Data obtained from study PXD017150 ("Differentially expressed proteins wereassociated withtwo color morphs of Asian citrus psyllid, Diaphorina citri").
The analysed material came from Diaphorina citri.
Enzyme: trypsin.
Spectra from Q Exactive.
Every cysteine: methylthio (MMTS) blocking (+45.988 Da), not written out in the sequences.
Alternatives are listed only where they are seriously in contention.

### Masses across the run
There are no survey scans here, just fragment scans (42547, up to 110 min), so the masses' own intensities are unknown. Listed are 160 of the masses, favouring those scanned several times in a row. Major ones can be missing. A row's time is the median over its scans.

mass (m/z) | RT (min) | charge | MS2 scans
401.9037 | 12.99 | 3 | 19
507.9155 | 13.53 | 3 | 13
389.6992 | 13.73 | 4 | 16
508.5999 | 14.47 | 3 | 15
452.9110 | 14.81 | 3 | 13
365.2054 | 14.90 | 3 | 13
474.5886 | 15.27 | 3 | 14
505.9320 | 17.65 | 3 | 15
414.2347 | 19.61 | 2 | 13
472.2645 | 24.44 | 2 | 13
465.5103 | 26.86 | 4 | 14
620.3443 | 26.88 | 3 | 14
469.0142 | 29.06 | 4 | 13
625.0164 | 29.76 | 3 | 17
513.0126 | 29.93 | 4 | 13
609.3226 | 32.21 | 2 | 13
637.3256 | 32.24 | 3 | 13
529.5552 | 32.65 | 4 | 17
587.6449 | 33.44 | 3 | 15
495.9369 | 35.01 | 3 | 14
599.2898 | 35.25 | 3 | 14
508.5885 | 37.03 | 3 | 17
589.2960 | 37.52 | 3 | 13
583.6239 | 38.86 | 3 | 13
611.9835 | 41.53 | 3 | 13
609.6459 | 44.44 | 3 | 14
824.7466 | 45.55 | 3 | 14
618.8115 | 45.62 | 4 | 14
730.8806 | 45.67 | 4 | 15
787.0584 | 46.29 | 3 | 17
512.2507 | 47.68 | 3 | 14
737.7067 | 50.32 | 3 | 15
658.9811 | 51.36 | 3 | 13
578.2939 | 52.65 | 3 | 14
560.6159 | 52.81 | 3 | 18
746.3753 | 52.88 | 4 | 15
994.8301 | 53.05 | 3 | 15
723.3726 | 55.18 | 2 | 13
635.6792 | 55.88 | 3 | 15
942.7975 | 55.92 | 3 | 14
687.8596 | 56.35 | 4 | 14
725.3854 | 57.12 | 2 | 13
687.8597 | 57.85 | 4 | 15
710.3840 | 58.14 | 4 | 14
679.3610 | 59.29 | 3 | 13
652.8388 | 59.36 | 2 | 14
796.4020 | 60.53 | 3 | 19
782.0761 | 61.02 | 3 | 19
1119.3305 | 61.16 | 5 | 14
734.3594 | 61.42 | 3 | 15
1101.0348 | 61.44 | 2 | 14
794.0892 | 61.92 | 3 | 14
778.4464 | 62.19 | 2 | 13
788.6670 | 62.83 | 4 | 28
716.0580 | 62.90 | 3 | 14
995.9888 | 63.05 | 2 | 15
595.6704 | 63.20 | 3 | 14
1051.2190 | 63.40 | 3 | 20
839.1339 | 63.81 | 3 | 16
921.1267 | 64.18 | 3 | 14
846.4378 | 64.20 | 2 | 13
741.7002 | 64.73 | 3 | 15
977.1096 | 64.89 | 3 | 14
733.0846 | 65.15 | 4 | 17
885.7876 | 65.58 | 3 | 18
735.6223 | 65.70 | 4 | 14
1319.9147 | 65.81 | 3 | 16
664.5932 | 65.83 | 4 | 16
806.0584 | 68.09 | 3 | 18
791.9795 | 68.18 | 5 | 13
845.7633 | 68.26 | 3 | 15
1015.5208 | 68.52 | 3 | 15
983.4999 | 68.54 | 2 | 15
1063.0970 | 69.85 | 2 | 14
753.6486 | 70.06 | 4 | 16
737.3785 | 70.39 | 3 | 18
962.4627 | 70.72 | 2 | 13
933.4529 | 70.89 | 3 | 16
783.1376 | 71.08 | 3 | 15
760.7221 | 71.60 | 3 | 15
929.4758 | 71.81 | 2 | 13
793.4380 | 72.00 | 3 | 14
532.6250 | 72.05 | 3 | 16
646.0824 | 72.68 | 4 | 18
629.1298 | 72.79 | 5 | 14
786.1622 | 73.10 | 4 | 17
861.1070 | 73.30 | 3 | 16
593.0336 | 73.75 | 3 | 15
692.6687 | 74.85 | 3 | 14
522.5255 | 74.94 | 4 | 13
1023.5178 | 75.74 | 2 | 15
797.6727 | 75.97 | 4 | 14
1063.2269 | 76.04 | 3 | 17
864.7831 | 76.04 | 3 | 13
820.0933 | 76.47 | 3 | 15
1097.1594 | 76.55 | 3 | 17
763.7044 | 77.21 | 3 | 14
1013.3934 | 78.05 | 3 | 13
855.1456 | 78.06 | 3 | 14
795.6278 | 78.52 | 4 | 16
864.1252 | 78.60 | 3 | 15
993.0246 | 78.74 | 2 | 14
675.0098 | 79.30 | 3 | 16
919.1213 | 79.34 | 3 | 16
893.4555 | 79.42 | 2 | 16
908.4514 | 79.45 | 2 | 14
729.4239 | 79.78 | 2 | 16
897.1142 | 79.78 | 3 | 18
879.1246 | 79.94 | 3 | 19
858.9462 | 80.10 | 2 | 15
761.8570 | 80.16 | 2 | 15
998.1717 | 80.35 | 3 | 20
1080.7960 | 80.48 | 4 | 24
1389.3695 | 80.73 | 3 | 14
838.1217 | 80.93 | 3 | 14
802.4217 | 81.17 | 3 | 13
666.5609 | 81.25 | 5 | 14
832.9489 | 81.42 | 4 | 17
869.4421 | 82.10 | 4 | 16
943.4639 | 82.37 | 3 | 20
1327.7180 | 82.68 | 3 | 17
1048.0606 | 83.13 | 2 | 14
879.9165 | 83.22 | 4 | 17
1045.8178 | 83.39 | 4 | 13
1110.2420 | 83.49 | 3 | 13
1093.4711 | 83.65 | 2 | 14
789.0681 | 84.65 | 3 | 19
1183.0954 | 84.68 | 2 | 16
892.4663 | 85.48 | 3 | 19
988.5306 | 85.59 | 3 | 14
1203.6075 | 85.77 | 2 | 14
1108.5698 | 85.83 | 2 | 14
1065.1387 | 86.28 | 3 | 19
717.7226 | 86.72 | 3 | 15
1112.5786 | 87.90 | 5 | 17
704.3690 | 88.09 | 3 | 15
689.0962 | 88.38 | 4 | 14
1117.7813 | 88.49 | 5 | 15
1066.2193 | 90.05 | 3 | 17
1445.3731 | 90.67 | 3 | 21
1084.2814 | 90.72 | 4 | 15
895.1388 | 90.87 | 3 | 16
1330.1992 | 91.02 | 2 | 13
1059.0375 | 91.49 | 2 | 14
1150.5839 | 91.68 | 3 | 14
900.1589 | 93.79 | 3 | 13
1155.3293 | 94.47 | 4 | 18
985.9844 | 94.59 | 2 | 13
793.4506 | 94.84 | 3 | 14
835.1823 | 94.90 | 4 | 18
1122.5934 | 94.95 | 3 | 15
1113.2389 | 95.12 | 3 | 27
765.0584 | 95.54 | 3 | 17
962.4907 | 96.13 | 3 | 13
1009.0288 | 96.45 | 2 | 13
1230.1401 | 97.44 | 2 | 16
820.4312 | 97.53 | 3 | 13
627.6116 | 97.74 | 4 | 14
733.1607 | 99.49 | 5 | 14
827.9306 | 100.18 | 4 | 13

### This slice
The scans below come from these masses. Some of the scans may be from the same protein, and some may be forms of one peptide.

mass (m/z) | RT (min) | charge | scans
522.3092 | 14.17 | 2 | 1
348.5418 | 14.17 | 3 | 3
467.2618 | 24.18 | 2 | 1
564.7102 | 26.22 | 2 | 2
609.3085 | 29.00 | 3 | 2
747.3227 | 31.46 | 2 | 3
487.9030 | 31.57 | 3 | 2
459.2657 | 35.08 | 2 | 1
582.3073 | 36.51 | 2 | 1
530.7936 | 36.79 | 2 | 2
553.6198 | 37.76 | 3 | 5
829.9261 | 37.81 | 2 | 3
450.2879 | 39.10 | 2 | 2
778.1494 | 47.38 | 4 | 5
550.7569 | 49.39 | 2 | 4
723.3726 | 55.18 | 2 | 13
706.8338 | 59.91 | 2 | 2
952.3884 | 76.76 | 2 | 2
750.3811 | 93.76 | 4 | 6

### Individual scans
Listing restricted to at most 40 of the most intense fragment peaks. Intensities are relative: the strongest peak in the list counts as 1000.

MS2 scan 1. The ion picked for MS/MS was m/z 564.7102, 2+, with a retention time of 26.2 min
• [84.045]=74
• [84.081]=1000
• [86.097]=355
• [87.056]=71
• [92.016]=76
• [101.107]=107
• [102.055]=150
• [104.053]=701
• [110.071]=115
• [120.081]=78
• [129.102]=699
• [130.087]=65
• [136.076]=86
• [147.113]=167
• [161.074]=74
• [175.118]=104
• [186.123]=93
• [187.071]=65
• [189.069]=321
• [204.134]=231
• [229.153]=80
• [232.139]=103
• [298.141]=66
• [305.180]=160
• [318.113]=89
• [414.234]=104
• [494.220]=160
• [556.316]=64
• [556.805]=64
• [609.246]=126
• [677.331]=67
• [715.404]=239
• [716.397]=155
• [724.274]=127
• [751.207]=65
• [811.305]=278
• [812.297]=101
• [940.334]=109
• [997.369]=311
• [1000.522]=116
Possible peptides:
  MGESDDCIGR 0.99
From: 40S ribosomal protein S21 (LOC103524841, Q0PXU5)
Fragment matches: 104.053 = immonium M, 86.097 = immonium L/I, 189.069 = b2, 997.369 = y9, 811.305 = y7, 494.220 = y4, 102.055 = immonium E, 724.274 = y6, 609.246 = y5, 175.118 = y1, 232.139 = y2, 318.113 = b3, 84.045 = immonium E-H2O, 161.074 = a2

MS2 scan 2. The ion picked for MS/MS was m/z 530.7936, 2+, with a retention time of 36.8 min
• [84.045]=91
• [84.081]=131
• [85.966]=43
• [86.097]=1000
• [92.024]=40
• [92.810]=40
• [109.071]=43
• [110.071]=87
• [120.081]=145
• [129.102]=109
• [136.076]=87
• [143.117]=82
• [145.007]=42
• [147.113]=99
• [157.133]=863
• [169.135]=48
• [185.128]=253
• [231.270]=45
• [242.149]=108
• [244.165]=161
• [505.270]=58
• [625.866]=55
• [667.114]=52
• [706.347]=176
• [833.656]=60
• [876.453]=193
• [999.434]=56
Possible peptides:
  AIGLSNFNPK 0.99
From: Alcohol dehydrogenase [NADP(+)] (LOC103513597, A0A3Q0J6G8)
Fragment matches: 86.097 = immonium L/I, 157.133 = a2, 185.128 = b2, 876.453 = y8, 706.347 = y6, 244.165 = y2, 120.081 = immonium F, 84.081 = immonium K-NH3, 129.102 = y1-H2O, 242.149 = b3, 147.113 = y1, 505.270 = y4

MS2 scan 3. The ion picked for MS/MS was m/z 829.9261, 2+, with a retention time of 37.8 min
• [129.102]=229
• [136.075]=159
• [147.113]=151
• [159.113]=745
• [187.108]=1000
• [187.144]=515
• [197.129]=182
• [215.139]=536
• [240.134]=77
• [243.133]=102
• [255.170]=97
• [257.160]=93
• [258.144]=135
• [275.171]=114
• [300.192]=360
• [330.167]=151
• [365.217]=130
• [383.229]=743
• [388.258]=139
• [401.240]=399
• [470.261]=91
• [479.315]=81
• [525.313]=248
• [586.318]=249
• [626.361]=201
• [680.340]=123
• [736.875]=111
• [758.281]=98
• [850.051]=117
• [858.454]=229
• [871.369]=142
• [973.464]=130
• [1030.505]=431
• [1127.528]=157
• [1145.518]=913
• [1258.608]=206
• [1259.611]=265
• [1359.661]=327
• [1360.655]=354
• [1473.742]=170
Possible peptides:
  SVITIDGDTMTHIQK 0.99
From: Fatty acid-binding protein, muscle (LOC103523162, A0A1S3DRQ9)
Fragment matches: 187.108 = b2, 1145.518 = y10, 159.113 = a2, 383.229 = b4-H2O, 215.139 = internal IT, 187.144 = internal IT-CO, 1030.505 = y9, 401.240 = b4, 300.192 = b3, 1360.655 = y12 iso1, 1359.661 = y12, 1259.611 = y11 iso1, 525.313 = y4, 858.454 = y7, 129.102 = y1-H2O, 1258.608 = y11, 626.361 = y5, 197.129 = internal IT-H2O, 1127.528 = y10-H2O, 147.113 = y1, 330.167 = internal TID, 388.258 = y3, 258.144 = y2-NH3, 973.464 = y8, 680.340 = y12++, 275.171 = y2, 736.875 = y13++, 257.160 = y2-H2O

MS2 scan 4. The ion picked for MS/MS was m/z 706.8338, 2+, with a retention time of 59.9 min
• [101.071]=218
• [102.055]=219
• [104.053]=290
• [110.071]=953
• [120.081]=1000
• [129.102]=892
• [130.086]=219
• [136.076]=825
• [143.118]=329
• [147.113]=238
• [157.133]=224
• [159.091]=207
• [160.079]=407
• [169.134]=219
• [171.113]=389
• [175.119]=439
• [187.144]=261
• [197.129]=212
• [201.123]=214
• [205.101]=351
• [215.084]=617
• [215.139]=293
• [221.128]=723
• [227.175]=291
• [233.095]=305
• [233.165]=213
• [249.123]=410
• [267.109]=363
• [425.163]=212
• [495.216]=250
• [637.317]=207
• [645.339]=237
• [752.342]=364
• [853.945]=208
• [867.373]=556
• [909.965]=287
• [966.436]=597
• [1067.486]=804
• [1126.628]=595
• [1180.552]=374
Possible peptides:
  MTLTVDDIVCTR 0.99
From: Fatty acid-binding protein, muscle (LOC103523162, A0A1S3DRQ9)
Fragment matches: 1067.486 = y9, 215.084 = b2-H2O, 966.436 = y8, 867.373 = y7, 175.119 = y1, 752.342 = y6, 205.101 = a2, 233.095 = b2, 104.053 = immonium M, 425.163 = y3, 637.317 = y5

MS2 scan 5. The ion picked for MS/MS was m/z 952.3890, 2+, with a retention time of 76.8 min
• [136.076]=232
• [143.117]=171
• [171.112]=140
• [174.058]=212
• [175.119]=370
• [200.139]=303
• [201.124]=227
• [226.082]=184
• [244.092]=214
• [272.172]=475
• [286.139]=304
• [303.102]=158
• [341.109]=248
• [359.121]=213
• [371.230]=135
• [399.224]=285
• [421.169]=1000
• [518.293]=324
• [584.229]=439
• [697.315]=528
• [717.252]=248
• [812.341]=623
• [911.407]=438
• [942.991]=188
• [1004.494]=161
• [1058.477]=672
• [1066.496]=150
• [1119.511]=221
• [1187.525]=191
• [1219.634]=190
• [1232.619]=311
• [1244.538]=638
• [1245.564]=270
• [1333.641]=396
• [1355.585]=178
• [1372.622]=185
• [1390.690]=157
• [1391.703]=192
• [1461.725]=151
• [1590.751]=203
Possible peptides:
  [Acetyl]-MENDQGEFVDLYCPR 0.99
From: 40S ribosomal protein S21 (LOC103524841, Q0PXU5)
Fragment matches: 421.169 = y3, 1058.477 = y8, 1244.538 = y10, 812.341 = y6, 697.315 = y5, 272.172 = y2, 584.229 = y4, 911.407 = y7, 175.119 = y1, 717.252 = b6, 341.109 = internal END-H2O, 136.076 = immonium Y, 244.092 = internal EN, 359.121 = internal END, 174.058 = b1, 1187.525 = y9, 226.082 = internal EN-H2O, 1355.585 = y11-NH3, 303.102 = b2

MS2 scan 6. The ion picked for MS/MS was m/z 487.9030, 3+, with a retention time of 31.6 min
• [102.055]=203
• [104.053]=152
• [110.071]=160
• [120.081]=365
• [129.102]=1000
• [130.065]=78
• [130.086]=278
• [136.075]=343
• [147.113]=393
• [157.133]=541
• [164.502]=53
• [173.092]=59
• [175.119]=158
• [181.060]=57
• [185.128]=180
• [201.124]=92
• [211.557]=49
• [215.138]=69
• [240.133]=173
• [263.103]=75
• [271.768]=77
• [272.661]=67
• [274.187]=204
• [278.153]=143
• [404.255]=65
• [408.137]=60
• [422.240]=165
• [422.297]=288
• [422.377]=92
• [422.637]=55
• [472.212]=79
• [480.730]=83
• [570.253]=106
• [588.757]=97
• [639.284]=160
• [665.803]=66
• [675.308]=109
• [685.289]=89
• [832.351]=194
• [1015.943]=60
Possible peptides:
  LATSEKFDEYMK 0.99
From: Fatty acid-binding protein, muscle (LOC103523162, A0A1S3DRQ9)
Fragment matches: 129.102 = y1-H2O, 157.133 = a2, 147.113 = y1, 120.081 = immonium F, 136.075 = immonium Y, 130.086 = y1-NH3, 102.055 = immonium E, 832.351 = y6, 185.128 = b2, 639.284 = y10++, 104.053 = immonium M, 278.153 = y2, 570.253 = y4, 588.757 = y9++, 685.289 = y5, 480.730 = y7++, 472.212 = y7-NH3++, 263.103 = internal FD, 665.803 = y11-H2O++, 408.137 = internal DEY, 173.092 = internal AT

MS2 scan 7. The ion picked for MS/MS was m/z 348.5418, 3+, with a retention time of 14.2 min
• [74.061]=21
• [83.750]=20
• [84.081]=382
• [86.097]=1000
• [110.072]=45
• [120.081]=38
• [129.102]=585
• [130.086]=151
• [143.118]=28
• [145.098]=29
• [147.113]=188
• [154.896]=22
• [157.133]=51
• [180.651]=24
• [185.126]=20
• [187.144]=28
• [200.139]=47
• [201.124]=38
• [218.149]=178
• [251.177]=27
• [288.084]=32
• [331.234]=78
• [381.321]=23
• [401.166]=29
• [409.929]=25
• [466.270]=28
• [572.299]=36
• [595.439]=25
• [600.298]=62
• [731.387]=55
Possible peptides:
  LAKDDGIIAK 0.99
From: 40S ribosomal protein S21 (LOC103524841, Q0PXU5)
Fragment matches: 86.097 = immonium L/I, 129.102 = y1-H2O, 84.081 = immonium K-NH3, 147.113 = y1, 218.149 = y2, 130.086 = y1-NH3, 331.234 = y3, 600.298 = b6, 731.387 = y7, 157.133 = a2, 200.139 = y2-H2O, 201.124 = y2-NH3, 572.299 = a6, 288.084 = internal DDG, 401.166 = internal DDGI, 251.177 = y5++, 74.061 = y1++, 185.126 = b2

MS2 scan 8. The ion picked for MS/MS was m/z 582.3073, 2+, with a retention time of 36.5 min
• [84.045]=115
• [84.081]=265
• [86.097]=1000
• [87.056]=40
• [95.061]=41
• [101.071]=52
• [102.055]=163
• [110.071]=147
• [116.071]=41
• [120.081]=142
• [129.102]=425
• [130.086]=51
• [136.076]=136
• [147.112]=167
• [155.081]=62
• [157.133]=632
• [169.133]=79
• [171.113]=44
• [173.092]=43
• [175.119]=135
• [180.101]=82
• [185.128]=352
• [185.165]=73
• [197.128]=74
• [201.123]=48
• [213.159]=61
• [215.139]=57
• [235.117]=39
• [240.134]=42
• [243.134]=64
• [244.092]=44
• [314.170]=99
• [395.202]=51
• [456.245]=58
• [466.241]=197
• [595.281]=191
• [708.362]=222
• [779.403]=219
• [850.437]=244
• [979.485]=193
Possible peptides:
  ALEAALEAGYR 0.99
From: Alcohol dehydrogenase [NADP(+)] (LOC103513597, A0A3Q0J6G8)
Fragment matches: 86.097 = immonium L/I, 157.133 = a2, 185.128 = b2, 850.437 = y8, 708.362 = y6, 779.403 = y7, 466.241 = y4, 979.485 = y9, 595.281 = y5, 102.055 = immonium E, 136.076 = immonium Y, 175.119 = y1, 84.045 = immonium E-H2O, 314.170 = b3, 243.134 = internal LE, 456.245 = b5, 215.139 = internal LE-CO, 395.202 = y3

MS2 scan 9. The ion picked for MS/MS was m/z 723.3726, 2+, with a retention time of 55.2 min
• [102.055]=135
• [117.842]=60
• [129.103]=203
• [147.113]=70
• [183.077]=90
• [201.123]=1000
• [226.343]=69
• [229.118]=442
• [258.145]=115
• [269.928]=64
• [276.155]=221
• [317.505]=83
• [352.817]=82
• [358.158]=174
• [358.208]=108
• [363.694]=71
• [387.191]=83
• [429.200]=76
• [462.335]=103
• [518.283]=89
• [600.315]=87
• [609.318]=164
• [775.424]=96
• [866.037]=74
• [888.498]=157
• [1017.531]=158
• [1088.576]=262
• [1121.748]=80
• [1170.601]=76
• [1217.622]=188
Possible peptides:
  DIESMKITAYFK 0.60
From: Uncharacterized protein LOC103510877 (LOC103510877, A0A3Q0J0Y5), if the peptide is right
Fragment matches: 201.123 = a2, 229.118 = b2, 1088.576 = y9, 129.103 = y1-H2O, 1217.622 = y10, 358.158 = b3, 609.318 = y10++, 102.055 = immonium E, 600.315 = y10-H2O++, 147.113 = y1

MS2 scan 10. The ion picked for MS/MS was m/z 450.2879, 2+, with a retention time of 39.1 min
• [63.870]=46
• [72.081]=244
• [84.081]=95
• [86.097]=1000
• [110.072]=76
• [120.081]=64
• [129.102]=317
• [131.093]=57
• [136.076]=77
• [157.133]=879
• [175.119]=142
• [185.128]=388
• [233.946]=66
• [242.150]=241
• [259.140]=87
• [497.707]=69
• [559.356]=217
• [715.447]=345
Possible peptides:
  ALGVGLITR 0.98
From: a variant or close relative of Fatty acid-binding protein, muscle (LOC103523162, A0A1S3DRQ9)
Fragment matches: 86.097 = immonium L/I, 157.133 = a2, 185.128 = b2, 715.447 = y7, 72.081 = immonium V, 242.150 = b3, 559.356 = y5, 175.119 = y1, 259.140 = y2-NH3

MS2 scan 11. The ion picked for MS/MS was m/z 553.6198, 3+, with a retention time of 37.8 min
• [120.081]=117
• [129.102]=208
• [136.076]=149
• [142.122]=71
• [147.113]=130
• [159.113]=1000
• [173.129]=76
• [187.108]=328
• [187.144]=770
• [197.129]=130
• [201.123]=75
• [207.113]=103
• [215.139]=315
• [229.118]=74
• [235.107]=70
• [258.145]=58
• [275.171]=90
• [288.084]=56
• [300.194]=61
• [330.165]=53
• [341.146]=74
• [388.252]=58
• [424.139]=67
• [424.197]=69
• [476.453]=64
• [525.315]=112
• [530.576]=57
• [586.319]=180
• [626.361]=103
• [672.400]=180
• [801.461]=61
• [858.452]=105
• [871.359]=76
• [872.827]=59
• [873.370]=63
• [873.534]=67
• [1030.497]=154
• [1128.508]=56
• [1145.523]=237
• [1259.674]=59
The same neutral mass as scan 3, in a different charge state and at about the same time. Shared peaks include that scan's y1, y2, y3, y4, y5, y7, y9 and y10.
Possible peptides:
  SVITIDGDTMTHIQK 0.99
From: Fatty acid-binding protein, muscle (LOC103523162, A0A1S3DRQ9)
Fragment matches: 159.113 = a2, 187.144 = internal IT-CO, 187.108 = b2, 215.139 = internal IT, 1145.523 = y10, 129.102 = y1-H2O, 1030.497 = y9, 147.113 = y1, 197.129 = internal IT-H2O, 525.315 = y4, 858.452 = y7, 626.361 = y5, 275.171 = y2, 201.123 = internal ID-CO, 229.118 = internal ID, 300.194 = b3, 258.145 = y2-NH3, 388.252 = y3, 288.084 = internal DGD, 1128.508 = y10-NH3, 330.165 = internal TID

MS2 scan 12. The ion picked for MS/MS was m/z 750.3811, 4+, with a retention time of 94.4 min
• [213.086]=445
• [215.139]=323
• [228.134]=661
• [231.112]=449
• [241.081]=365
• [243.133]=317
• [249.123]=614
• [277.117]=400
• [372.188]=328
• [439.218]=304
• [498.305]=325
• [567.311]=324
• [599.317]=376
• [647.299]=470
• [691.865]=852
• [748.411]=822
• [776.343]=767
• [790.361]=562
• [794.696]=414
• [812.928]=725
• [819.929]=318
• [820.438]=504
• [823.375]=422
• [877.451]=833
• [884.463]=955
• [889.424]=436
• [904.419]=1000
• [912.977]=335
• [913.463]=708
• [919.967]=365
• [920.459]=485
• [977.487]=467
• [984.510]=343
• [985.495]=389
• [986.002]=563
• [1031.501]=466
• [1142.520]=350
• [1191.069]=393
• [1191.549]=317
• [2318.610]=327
Possible peptides: unassigned

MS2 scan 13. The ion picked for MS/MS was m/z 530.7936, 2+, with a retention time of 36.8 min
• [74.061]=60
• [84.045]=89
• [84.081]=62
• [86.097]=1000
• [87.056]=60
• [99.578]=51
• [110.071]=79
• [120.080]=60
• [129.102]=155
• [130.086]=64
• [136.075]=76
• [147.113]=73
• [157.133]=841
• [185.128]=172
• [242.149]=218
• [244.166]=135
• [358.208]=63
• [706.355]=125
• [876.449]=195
Same precursor as scan 2 and at about the same time. Recurring here: that scan's b2, b3, y1, y2, y6 and y8.
Possible peptides:
  AIGLSNFNPK 0.99
From: Alcohol dehydrogenase [NADP(+)] (LOC103513597, A0A3Q0J6G8)
Fragment matches: 86.097 = immonium L/I, 157.133 = a2, 242.149 = b3, 876.449 = y8, 185.128 = b2, 129.102 = y1-H2O, 244.166 = y2, 706.355 = y6, 147.113 = y1, 130.086 = y1-NH3, 358.208 = y3, 84.081 = immonium K-NH3, 120.080 = immonium F, 87.056 = immonium N

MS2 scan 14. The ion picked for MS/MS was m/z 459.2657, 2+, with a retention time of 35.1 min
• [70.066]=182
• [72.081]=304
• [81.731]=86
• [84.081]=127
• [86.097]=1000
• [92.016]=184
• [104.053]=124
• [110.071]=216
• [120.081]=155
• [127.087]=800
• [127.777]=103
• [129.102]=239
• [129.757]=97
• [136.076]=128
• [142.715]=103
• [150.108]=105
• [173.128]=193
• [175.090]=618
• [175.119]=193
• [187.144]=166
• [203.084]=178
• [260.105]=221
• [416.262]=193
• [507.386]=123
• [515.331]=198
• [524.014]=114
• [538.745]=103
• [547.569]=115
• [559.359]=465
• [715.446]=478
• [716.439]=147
Possible peptides:
  AMGVGLITR 0.99
From: Fatty acid-binding protein, muscle (LOC103523162, A0A1S3DRQ9)
Fragment matches: 86.097 = immonium L/I, 175.090 = a2, 715.446 = y7, 559.359 = y5, 72.081 = immonium V, 260.105 = b3, 175.119 = y1, 203.084 = b2, 104.053 = immonium M

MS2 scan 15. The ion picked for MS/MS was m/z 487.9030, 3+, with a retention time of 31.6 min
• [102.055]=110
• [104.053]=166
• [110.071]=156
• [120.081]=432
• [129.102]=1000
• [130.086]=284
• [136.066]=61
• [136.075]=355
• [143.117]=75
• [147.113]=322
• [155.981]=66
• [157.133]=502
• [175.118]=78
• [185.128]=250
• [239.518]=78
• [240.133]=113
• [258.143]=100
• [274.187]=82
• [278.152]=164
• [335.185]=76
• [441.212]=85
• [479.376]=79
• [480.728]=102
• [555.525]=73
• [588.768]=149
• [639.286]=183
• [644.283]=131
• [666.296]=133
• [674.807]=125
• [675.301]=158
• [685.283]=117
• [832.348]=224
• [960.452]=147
The same precursor as scan 6 and at about the same time. Recurring here: that scan's b2, y1, y2, y5, y6, y7++, y9++ and y10++.
Possible peptides:
  LATSEKFDEYMK 0.99
From: Fatty acid-binding protein, muscle (LOC103523162, A0A1S3DRQ9)
Fragment matches: 129.102 = y1-H2O, 157.133 = a2, 120.081 = immonium F, 136.075 = immonium Y, 147.113 = y1, 130.086 = y1-NH3, 185.128 = b2, 832.348 = y6, 639.286 = y10++, 104.053 = immonium M, 278.152 = y2, 588.768 = y9++, 960.452 = y7, 666.296 = y11-NH3++, 674.807 = y11++, 685.283 = y5, 240.133 = internal EK-H2O, 102.055 = immonium E, 480.728 = y7++, 258.143 = internal EK, 441.212 = y3

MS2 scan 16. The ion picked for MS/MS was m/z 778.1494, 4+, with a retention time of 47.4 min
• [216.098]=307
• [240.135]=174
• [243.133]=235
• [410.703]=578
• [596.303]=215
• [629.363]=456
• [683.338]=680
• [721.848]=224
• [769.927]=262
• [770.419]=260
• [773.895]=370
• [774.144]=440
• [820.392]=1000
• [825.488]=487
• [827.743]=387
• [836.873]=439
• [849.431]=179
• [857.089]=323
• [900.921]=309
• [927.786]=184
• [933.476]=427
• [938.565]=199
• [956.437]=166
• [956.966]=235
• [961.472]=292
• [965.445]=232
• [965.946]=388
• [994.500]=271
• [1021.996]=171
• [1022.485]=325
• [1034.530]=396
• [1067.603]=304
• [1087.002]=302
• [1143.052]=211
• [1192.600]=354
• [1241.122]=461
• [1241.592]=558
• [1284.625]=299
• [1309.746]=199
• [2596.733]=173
Possible peptides:
  KVGASVSPVLELEKDDSGTYTLHSNSTFK 0.99
From: Fatty acid-binding protein, muscle (LOC103523162, A0A1S3DRQ9)
Fragment matches: 820.392 = y7, 683.338 = y6, 410.703 = y7++, 825.488 = b9, 1241.122 = y22++, 629.363 = b7, 774.144 = p-NH3++++ iso1, 836.873 = y15++, 933.476 = y8, 1034.530 = y9, 965.946 = y17++ iso1, 827.743 = y22+++, 773.895 = p-NH3++++, 1192.600 = y21++, 900.921 = y16++, 216.098 = internal GAS, 1067.603 = b11, 1284.625 = y23++, 961.472 = y27+++, 994.500 = y28+++, 243.133 = internal LE, 965.445 = y17++, 721.848 = y13++, 596.303 = y5, 1143.052 = y20++, 938.565 = b10, 1309.746 = b13, 1021.996 = y18++, 956.437 = y17-H2O++

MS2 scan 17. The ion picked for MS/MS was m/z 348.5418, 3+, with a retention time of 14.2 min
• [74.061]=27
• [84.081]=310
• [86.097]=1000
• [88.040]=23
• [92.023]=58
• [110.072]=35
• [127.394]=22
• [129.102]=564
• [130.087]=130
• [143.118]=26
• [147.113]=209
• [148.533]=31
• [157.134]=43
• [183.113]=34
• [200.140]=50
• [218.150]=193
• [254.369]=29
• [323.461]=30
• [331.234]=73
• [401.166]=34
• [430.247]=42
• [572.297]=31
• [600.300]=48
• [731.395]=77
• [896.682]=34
The same precursor as scan 7 and at about the same time. Recurring here: scan 7's b6, y1, y1++, y2, y3 and y7.
Possible peptides:
  LAKDDGIIAK 0.99
From: 40S ribosomal protein S21 (LOC103524841, Q0PXU5)
Fragment matches: 86.097 = immonium L/I, 129.102 = y1-H2O, 84.081 = immonium K-NH3, 147.113 = y1, 218.150 = y2, 130.087 = y1-NH3, 731.395 = y7, 331.234 = y3, 200.140 = y2-H2O, 600.300 = b6, 157.134 = a2, 430.247 = y8++, 401.166 = internal DDGI, 74.061 = y1++, 88.040 = immonium D

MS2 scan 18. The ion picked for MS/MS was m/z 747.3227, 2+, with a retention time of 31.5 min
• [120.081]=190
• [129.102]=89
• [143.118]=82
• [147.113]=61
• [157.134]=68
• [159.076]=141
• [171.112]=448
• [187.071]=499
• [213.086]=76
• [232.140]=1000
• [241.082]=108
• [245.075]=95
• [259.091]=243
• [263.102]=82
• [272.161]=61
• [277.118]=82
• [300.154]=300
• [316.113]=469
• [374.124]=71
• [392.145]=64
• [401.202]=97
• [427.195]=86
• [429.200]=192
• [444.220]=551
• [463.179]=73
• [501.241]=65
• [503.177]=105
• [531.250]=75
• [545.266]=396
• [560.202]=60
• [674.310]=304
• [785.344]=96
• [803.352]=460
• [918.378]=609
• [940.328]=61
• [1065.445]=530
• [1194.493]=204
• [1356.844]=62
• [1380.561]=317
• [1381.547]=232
Possible peptides:
  IGEEFDEETPDGR 0.99
From: Fatty acid-binding protein, muscle (LOC103523162, A0A1S3DRQ9)
Fragment matches: 232.140 = y2, 918.378 = y8, 444.220 = y4, 1065.445 = y9, 187.071 = internal GE, 316.113 = internal GEE, 803.352 = y7, 171.112 = b2, 545.266 = y5, 1380.561 = y12, 674.310 = y6, 300.154 = b3, 259.091 = internal EE, 1194.493 = y10, 429.200 = b4, 120.081 = immonium F, 159.076 = internal GE-CO, 241.082 = internal EE-H2O, 401.202 = a4, 785.344 = y7-H2O, 245.075 = internal DE, 427.195 = y4-NH3, 277.118 = internal EF, 143.118 = a2, 263.102 = internal FD, 213.086 = internal PD, 463.179 = internal GEEF, 392.145 = internal EFD, 272.161 = a3

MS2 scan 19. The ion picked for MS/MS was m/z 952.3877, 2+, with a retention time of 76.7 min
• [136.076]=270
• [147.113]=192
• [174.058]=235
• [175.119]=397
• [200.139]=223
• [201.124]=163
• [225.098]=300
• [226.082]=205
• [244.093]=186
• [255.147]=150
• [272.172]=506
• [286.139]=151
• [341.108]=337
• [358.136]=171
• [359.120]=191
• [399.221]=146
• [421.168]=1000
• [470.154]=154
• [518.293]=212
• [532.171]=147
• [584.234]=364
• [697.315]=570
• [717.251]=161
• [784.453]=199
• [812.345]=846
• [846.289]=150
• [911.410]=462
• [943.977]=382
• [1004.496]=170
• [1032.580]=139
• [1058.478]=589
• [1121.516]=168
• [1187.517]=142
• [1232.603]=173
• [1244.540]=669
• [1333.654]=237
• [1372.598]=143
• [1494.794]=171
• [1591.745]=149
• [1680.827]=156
Same precursor as scan 5 and at about the same time. Recurring here: that scan's y3, y4, y5, y6, y7, y8, y9 and y10.
Possible peptides:
  [Acetyl]-MENDQGEFVDLYCPR 0.99
From: 40S ribosomal protein S21 (LOC103524841, Q0PXU5)
Fragment matches: 421.168 = y3, 812.345 = y6, 1244.540 = y10, 1058.478 = y8, 697.315 = y5, 272.172 = y2, 911.410 = y7, 175.119 = y1, 584.234 = y4, 341.108 = internal END-H2O, 136.076 = immonium Y, 174.058 = b1, 226.082 = internal EN-H2O, 359.120 = internal END, 244.093 = internal EN, 358.136 = internal NDQ, 717.251 = b6, 255.147 = y2-NH3, 846.289 = b7, 532.171 = b4, 1372.598 = y11, 1187.517 = y9

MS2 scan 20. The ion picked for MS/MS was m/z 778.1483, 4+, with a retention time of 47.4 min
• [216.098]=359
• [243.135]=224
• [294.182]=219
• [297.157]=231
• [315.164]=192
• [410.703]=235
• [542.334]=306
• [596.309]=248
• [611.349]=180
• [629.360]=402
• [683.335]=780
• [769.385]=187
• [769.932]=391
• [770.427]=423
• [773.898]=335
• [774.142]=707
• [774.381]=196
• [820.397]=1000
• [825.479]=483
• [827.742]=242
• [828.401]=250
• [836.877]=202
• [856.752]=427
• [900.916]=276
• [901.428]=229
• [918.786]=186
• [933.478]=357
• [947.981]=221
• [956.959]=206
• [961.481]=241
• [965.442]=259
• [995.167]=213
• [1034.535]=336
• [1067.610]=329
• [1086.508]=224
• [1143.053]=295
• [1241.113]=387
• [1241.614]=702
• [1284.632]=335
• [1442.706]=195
Same precursor as scan 16 and at about the same time. The peaks in common include that scan's y15++, y16++, y17++, y20++, y22++, y22+++, y23++ and y27+++.
Possible peptides:
  KVGASVSPVLELEKDDSGTYTLHSNSTFK 0.99
From: Fatty acid-binding protein, muscle (LOC103523162, A0A1S3DRQ9)
Fragment matches: 820.397 = y7, 683.335 = y6, 774.142 = p-NH3++++ iso1, 1241.614 = y22++ iso1, 825.479 = b9, 856.752 = y23+++, 629.360 = b7, 1241.113 = y22++, 216.098 = internal GAS, 933.478 = y8, 1034.535 = y9, 1284.632 = y23++, 773.898 = p-NH3++++, 1067.610 = b11, 542.334 = b6, 1143.053 = y20++, 900.916 = y16++, 965.442 = y17++, 596.309 = y5, 827.742 = y22+++, 961.481 = y27+++, 410.703 = y7++, 1086.508 = y19++, 243.135 = internal LE, 947.981 = b19-H2O++, 294.182 = y2, 836.877 = y15++, 1442.706 = y13, 315.164 = internal VGAS, 918.786 = y25+++, 611.349 = b7-H2O

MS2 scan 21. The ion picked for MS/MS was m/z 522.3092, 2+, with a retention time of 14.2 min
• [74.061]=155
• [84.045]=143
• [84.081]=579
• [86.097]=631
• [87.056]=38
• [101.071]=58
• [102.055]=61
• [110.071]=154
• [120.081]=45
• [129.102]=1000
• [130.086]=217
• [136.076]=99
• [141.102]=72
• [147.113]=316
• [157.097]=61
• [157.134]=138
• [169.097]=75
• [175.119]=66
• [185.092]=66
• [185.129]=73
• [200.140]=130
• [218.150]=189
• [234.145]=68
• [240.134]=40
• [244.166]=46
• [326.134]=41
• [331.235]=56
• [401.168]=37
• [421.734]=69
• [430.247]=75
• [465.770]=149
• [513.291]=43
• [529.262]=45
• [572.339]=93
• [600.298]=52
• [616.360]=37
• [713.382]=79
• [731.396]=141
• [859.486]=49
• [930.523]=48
Same neutral mass as scan 7, at another charge and at about the same time. The peaks in common include that scan's b2, b6, y1, y2, y3 and y7.
Possible peptides:
  LAKDDGIIAK 0.99
From: 40S ribosomal protein S21 (LOC103524841, Q0PXU5)
Fragment matches: 129.102 = y1-H2O, 86.097 = immonium L/I, 84.081 = immonium K-NH3, 147.113 = y1, 130.086 = y1-NH3, 218.150 = y2, 465.770 = y9++, 731.396 = y7, 157.134 = a2, 200.140 = y2-H2O, 713.382 = b7, 430.247 = y8++, 185.129 = b2, 421.734 = y8-NH3++, 331.235 = y3, 600.298 = b6, 859.486 = y8, 930.523 = y9, 616.360 = y6, 401.168 = internal DDGI

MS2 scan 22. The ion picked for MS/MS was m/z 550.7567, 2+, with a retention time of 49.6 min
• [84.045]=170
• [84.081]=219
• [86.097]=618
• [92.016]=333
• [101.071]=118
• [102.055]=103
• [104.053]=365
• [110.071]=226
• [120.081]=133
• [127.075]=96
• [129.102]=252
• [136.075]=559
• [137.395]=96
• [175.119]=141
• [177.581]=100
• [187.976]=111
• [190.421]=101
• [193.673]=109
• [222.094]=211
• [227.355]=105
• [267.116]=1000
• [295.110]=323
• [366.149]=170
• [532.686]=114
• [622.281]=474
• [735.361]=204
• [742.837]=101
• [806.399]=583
Possible peptides:
  MYAICGQIR 0.99
From: 40S ribosomal protein S21 (LOC103524841, Q0PXU5)
Fragment matches: 267.116 = a2, 86.097 = immonium L/I, 806.399 = y7, 136.075 = immonium Y, 622.281 = y5, 104.053 = immonium M, 295.110 = b2, 735.361 = y6, 366.149 = b3, 84.045 = immonium Q-NH3, 175.119 = y1, 101.071 = immonium Q

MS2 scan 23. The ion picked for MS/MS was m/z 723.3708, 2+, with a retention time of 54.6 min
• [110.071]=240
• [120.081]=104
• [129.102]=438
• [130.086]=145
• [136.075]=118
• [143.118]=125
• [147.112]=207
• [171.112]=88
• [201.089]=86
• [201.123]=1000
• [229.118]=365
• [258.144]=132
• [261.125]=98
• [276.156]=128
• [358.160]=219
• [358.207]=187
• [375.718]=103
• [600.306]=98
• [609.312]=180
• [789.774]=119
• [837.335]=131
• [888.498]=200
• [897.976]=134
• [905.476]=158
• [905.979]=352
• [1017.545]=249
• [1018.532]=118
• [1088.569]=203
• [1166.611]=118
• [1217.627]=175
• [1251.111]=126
Possible peptides:
  DIESMKITAYFK 0.70
From: Uncharacterized protein LOC103510877 (LOC103510877, A0A3Q0J0Y5), if the peptide is right
Fragment matches: 201.123 = a2, 129.102 = y1-H2O, 229.118 = b2, 358.160 = b3, 147.112 = y1, 1088.569 = y9, 609.312 = y10++, 1217.627 = y10, 130.086 = y1-NH3, 136.075 = immonium Y, 120.081 = immonium F, 600.306 = y10-H2O++

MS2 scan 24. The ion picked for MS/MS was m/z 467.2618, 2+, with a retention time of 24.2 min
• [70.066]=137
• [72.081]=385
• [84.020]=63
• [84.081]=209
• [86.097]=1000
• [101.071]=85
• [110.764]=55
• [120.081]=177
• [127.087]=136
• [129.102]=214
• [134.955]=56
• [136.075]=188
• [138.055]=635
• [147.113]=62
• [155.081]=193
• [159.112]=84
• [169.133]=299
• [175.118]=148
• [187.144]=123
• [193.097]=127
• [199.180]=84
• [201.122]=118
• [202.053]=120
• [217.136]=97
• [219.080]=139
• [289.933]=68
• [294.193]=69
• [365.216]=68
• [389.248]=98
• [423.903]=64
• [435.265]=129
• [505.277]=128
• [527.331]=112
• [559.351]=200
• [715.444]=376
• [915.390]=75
Compared with scan 14, this peptide measures about 15.99 Da heavier. Recurring here: that scan's y1, y5 and y7. Shifted by that mass: scan 14's b2 to 219.080.
Possible peptides:
  AM[Oxidation]GVGLITR 0.95
From: Fatty acid-binding protein, muscle (LOC103523162, A0A1S3DRQ9)
Fragment matches: 86.097 = immonium L/I, 72.081 = immonium V, 715.444 = y7, 559.351 = y5, 155.081 = b2-CH4SO, 175.118 = y1, 219.080 = b2, 435.265 = p-CH4SO++, 389.248 = y3

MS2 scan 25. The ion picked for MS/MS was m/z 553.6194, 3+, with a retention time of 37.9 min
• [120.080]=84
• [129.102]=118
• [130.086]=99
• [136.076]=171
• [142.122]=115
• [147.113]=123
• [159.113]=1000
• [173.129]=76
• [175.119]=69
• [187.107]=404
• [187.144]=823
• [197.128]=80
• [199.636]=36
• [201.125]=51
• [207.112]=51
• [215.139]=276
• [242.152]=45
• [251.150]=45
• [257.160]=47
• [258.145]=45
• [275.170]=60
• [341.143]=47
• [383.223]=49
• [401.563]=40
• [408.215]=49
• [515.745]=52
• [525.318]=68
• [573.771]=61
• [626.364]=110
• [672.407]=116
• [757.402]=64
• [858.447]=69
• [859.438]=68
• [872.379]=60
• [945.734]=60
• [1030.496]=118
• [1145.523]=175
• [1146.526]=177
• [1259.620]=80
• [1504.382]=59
The same precursor as scan 11 and at about the same time. Shared peaks include that scan's b2, y1, y2, y4, y5, y7, y9 and y10.
Possible peptides:
  SVITIDGDTMTHIQK 0.99
From: Fatty acid-binding protein, muscle (LOC103523162, A0A1S3DRQ9)
Fragment matches: 159.113 = a2, 187.144 = internal IT-CO, 187.107 = b2, 215.139 = internal IT, 1146.526 = y10 iso1, 1145.523 = y10, 147.113 = y1, 1030.496 = y9, 129.102 = y1-H2O, 626.364 = y5, 130.086 = y1-NH3, 197.128 = internal IT-H2O, 858.447 = y7, 525.318 = y4, 757.402 = y6, 275.170 = y2, 257.160 = y2-H2O, 258.145 = y2-NH3, 251.150 = internal HI

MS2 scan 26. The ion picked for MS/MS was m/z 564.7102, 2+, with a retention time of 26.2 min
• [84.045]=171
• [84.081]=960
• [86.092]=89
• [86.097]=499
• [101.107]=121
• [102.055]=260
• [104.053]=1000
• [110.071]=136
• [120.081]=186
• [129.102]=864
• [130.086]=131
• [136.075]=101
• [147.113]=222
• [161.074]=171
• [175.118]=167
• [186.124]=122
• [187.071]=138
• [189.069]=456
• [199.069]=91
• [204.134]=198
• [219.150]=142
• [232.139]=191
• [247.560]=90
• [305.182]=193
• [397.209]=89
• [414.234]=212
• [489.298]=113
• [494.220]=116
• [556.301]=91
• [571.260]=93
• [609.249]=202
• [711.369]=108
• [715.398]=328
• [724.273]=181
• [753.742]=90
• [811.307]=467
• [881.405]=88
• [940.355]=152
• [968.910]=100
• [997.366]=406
Same precursor as scan 1 and at about the same time. The peaks in common include that scan's b2, y1, y2, y4, y5, y6, y7 and y9.
Possible peptides:
  MGESDDCIGR 0.99
From: 40S ribosomal protein S21 (LOC103524841, Q0PXU5)
Fragment matches: 104.053 = immonium M, 86.097 = immonium L/I, 811.307 = y7, 189.069 = b2, 997.366 = y9, 102.055 = immonium E, 609.249 = y5, 232.139 = y2, 724.273 = y6, 84.045 = immonium E-H2O, 161.074 = a2, 175.118 = y1, 940.355 = y8, 187.071 = internal GE, 494.220 = y4
Likely co-fragmented peptide: KGLDPEALTGK, 2+, precursor 564.82. Ions: 147.113 = y1, 186.124 = b2, 204.134 = y2, 305.182 = y3, 414.234 = b4, 711.369 = b7, 715.398 = y7

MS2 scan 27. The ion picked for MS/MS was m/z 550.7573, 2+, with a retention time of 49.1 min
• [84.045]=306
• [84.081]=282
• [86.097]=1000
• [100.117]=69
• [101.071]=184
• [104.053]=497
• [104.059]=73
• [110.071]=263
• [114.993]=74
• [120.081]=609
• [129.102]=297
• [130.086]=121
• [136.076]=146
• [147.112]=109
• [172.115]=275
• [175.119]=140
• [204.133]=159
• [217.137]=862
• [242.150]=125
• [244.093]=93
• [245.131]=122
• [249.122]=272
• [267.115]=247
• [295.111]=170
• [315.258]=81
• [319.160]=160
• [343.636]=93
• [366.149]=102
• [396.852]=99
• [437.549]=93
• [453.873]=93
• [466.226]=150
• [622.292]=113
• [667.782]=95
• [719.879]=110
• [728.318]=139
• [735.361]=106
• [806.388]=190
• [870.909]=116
Same precursor as scan 22. The peaks in common include scan 22's b2, b3, y1, y5, y6 and y7.
Possible peptides:
  MYAICGQIR 0.99
From: 40S ribosomal protein S21 (LOC103524841, Q0PXU5)
Fragment matches: 86.097 = immonium L/I, 104.053 = immonium M, 84.045 = immonium Q-NH3, 267.115 = a2, 806.388 = y7, 101.071 = immonium Q, 295.111 = b2, 136.076 = immonium Y, 175.119 = y1, 622.292 = y5, 735.361 = y6, 366.149 = b3

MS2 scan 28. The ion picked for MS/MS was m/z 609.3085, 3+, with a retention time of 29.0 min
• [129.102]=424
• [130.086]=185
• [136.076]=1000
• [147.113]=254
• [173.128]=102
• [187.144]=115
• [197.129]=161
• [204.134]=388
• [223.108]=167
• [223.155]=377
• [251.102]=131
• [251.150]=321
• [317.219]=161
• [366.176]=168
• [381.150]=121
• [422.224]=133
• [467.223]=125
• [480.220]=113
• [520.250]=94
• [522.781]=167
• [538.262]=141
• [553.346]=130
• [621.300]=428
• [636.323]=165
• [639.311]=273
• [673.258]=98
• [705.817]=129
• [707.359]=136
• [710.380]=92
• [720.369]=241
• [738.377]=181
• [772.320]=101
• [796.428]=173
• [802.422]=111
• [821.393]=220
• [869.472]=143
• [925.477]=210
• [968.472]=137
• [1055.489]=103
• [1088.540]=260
Possible peptides:
  HIDTATVYENEHVIGK 0.99
From: Alcohol dehydrogenase [NADP(+)] (LOC103513597, A0A3Q0J6G8)
Fragment matches: 136.076 = immonium Y, 621.300 = b6-H2O, 129.102 = y1-H2O, 204.134 = y2, 223.155 = a2, 251.150 = b2, 639.311 = b6, 1088.540 = y9, 147.113 = y1, 720.369 = b7-H2O, 925.477 = y8, 130.086 = y1-NH3, 738.377 = b7, 796.428 = y7, 366.176 = b3, 636.323 = y11-NH3++, 317.219 = y3, 538.262 = b5, 553.346 = y5, 705.817 = b12++, 467.223 = b4, 381.150 = internal NEH, 480.220 = internal NEHV, 520.250 = b5-H2O, 710.380 = a7

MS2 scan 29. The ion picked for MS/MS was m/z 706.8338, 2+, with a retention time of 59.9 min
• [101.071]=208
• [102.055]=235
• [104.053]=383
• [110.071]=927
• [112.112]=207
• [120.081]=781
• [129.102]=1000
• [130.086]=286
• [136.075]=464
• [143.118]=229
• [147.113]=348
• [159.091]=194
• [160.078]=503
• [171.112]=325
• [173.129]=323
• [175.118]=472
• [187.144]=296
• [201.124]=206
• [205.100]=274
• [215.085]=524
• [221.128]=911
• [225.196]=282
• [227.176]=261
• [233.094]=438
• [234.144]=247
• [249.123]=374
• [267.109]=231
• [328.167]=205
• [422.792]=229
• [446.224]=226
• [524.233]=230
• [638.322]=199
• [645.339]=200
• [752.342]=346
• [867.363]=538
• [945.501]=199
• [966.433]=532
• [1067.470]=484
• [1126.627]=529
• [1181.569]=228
Same precursor as scan 4 and at about the same time. Recurring here: that scan's b2, y1, y6, y7, y8 and y9.
Possible peptides:
  MTLTVDDIVCTR 0.99
From: Fatty acid-binding protein, muscle (LOC103523162, A0A1S3DRQ9)
Fragment matches: 867.363 = y7, 966.433 = y8, 215.085 = b2-H2O, 1067.470 = y9, 175.118 = y1, 233.094 = b2, 104.053 = immonium M, 752.342 = y6, 205.100 = a2, 524.233 = y4, 328.167 = b3-H2O

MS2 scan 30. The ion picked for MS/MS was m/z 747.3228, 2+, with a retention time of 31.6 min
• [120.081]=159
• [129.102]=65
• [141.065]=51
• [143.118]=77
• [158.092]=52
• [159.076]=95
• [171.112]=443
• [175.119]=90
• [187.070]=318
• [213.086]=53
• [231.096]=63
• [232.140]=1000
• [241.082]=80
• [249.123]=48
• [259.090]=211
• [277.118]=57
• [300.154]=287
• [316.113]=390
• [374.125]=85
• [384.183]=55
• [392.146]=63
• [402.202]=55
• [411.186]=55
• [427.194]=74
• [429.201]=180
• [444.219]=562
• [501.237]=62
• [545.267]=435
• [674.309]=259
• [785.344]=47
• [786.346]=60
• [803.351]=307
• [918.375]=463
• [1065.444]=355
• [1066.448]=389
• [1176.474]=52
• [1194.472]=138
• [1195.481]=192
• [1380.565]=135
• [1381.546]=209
Same precursor as scan 18 and at about the same time. Recurring here: that scan's b4, y2, y4, y5, y6, y7, y8 and y9.
Possible peptides:
  IGEEFDEETPDGR 0.99
From: Fatty acid-binding protein, muscle (LOC103523162, A0A1S3DRQ9)
Fragment matches: 232.140 = y2, 444.219 = y4, 918.375 = y8, 171.112 = b2, 545.267 = y5, 316.113 = internal GEE, 1066.448 = y9 iso1, 1065.444 = y9, 187.070 = internal GE, 803.351 = y7, 300.154 = b3, 674.309 = y6, 259.090 = internal EE, 429.201 = b4, 120.081 = immonium F, 159.076 = internal GE-CO, 175.119 = y1, 241.082 = internal EE-H2O, 143.118 = a2, 427.194 = y4-NH3, 392.146 = internal EFD, 231.096 = internal ET, 277.118 = internal EF, 411.186 = b4-H2O, 213.086 = internal PD, 158.092 = y1-NH3, 1176.474 = y10-H2O, 249.123 = internal EF-CO, 785.344 = y7-H2O

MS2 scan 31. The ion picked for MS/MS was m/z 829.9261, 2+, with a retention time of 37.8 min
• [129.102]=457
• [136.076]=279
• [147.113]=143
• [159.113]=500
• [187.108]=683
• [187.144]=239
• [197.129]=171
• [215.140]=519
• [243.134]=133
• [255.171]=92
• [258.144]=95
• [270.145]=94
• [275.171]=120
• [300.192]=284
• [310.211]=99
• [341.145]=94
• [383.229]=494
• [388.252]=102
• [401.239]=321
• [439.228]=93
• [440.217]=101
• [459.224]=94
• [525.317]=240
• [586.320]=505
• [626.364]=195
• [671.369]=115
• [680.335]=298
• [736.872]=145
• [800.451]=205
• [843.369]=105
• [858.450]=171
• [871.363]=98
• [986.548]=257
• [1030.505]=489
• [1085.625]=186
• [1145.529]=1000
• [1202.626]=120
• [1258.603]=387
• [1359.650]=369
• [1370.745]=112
Same precursor as scan 3 and at about the same time. Shared peaks include scan 3's y5, y7, y9, y10, y11, y12, y12++ and y13++.
Possible peptides:
  SVITIDGDTMTHIQK 0.99
From: Fatty acid-binding protein, muscle (LOC103523162, A0A1S3DRQ9)
Fragment matches: 1145.529 = y10, 187.108 = b2, 215.140 = internal IT, 159.113 = a2, 383.229 = b4-H2O, 1030.505 = y9, 129.102 = y1-H2O, 1258.603 = y11, 1359.650 = y12, 401.239 = b4, 680.335 = y12++, 300.192 = b3, 525.317 = y4, 187.144 = internal IT-CO, 626.364 = y5, 197.129 = internal IT-H2O, 858.450 = y7, 736.872 = y13++, 147.113 = y1, 275.171 = y2, 388.252 = y3, 258.144 = y2-NH3

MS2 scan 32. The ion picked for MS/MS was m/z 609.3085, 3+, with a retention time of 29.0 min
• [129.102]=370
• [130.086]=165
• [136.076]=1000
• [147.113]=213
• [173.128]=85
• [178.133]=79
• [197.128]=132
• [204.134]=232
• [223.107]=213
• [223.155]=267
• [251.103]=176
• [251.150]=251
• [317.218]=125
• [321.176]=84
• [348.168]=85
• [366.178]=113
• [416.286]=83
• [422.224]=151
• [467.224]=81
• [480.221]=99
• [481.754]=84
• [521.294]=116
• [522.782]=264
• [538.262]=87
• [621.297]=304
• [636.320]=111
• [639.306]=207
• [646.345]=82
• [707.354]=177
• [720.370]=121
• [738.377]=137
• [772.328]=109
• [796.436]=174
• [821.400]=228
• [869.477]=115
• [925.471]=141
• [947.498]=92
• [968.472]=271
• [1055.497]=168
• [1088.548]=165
The same precursor as scan 28 and at about the same time. The peaks in common include scan 28's b5, b6, b7, y1, y2, y3, y7 and y8.
Possible peptides:
  HIDTATVYENEHVIGK 0.99
From: Alcohol dehydrogenase [NADP(+)] (LOC103513597, A0A3Q0J6G8)
Fragment matches: 136.076 = immonium Y, 129.102 = y1-H2O, 621.297 = b6-H2O, 223.155 = a2, 251.150 = b2, 204.134 = y2, 147.113 = y1, 639.306 = b6, 796.436 = y7, 130.086 = y1-NH3, 925.471 = y8, 738.377 = b7, 317.218 = y3, 720.370 = b7-H2O, 366.178 = b3, 636.320 = y11-NH3++, 480.221 = internal NEHV, 538.262 = b5, 348.168 = b3-H2O, 416.286 = y4, 467.224 = b4

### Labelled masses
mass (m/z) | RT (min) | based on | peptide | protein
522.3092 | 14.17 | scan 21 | LAKDDGIIAK | 40S ribosomal protein S21 (Q0PXU5)
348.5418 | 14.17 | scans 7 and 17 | LAKDDGIIAK | 40S ribosomal protein S21 (Q0PXU5)
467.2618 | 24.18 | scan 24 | AM[Oxidation]GVGLITR | Fatty acid-binding protein, muscle (A0A1S3DRQ9)
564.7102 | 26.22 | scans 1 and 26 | MGESDDCIGR | 40S ribosomal protein S21 (Q0PXU5)
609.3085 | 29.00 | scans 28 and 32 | HIDTATVYENEHVIGK | Alcohol dehydrogenase [NADP(+)] (A0A3Q0J6G8)
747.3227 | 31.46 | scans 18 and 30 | IGEEFDEETPDGR | Fatty acid-binding protein, muscle (A0A1S3DRQ9)
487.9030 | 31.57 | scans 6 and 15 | LATSEKFDEYMK | Fatty acid-binding protein, muscle (A0A1S3DRQ9)
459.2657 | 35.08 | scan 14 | AMGVGLITR | Fatty acid-binding protein, muscle (A0A1S3DRQ9)
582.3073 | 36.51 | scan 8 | ALEAALEAGYR | Alcohol dehydrogenase [NADP(+)] (A0A3Q0J6G8)
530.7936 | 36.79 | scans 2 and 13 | AIGLSNFNPK | Alcohol dehydrogenase [NADP(+)] (A0A3Q0J6G8)
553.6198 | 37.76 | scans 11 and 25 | SVITIDGDTMTHIQK | Fatty acid-binding protein, muscle (A0A1S3DRQ9)
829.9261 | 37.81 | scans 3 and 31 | SVITIDGDTMTHIQK | Fatty acid-binding protein, muscle (A0A1S3DRQ9)
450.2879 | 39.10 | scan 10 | ALGVGLITR | a variant or close relative of Fatty acid-binding protein, muscle (A0A1S3DRQ9)
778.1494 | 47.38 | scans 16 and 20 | KVGASVSPVLELEKDDSGTYTLHSNSTFK | Fatty acid-binding protein, muscle (A0A1S3DRQ9)
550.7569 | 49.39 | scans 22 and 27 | MYAICGQIR | 40S ribosomal protein S21 (Q0PXU5)
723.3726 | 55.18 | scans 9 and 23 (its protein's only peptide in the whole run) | DIESMKITAYFK (uncertain) | Uncharacterized protein LOC103510877 (A0A3Q0J0Y5), if the peptide is right (rests on one peptide)
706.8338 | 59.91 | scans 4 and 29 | MTLTVDDIVCTR | Fatty acid-binding protein, muscle (A0A1S3DRQ9)
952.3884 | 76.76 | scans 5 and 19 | [Acetyl]-MENDQGEFVDLYCPR | 40S ribosomal protein S21 (Q0PXU5)
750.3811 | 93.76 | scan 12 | unknown | -

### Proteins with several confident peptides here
- Scans 1, 5, 7, 17, 19, 21, 22, 26 and 27: 4 peptides of 40S ribosomal protein S21 (LOC103524841, Q0PXU5). These scans cover residues 1-15, 52-60 and 62-81 of its 83 residues.
- Scans 2, 8, 13, 28 and 32: 3 peptides of Alcohol dehydrogenase [NADP(+)] (LOC103513597, A0A3Q0J6G8). These scans cover residues 9-35 and 135-144 of its 200 residues.
- Scans 3, 4, 6, 10, 11, 14, 15, 16, 18, 20, 24, 25, 29, 30 and 31: 7 peptides of Fatty acid-binding protein, muscle (LOC103523162, A0A1S3DRQ9) or of its close relatives.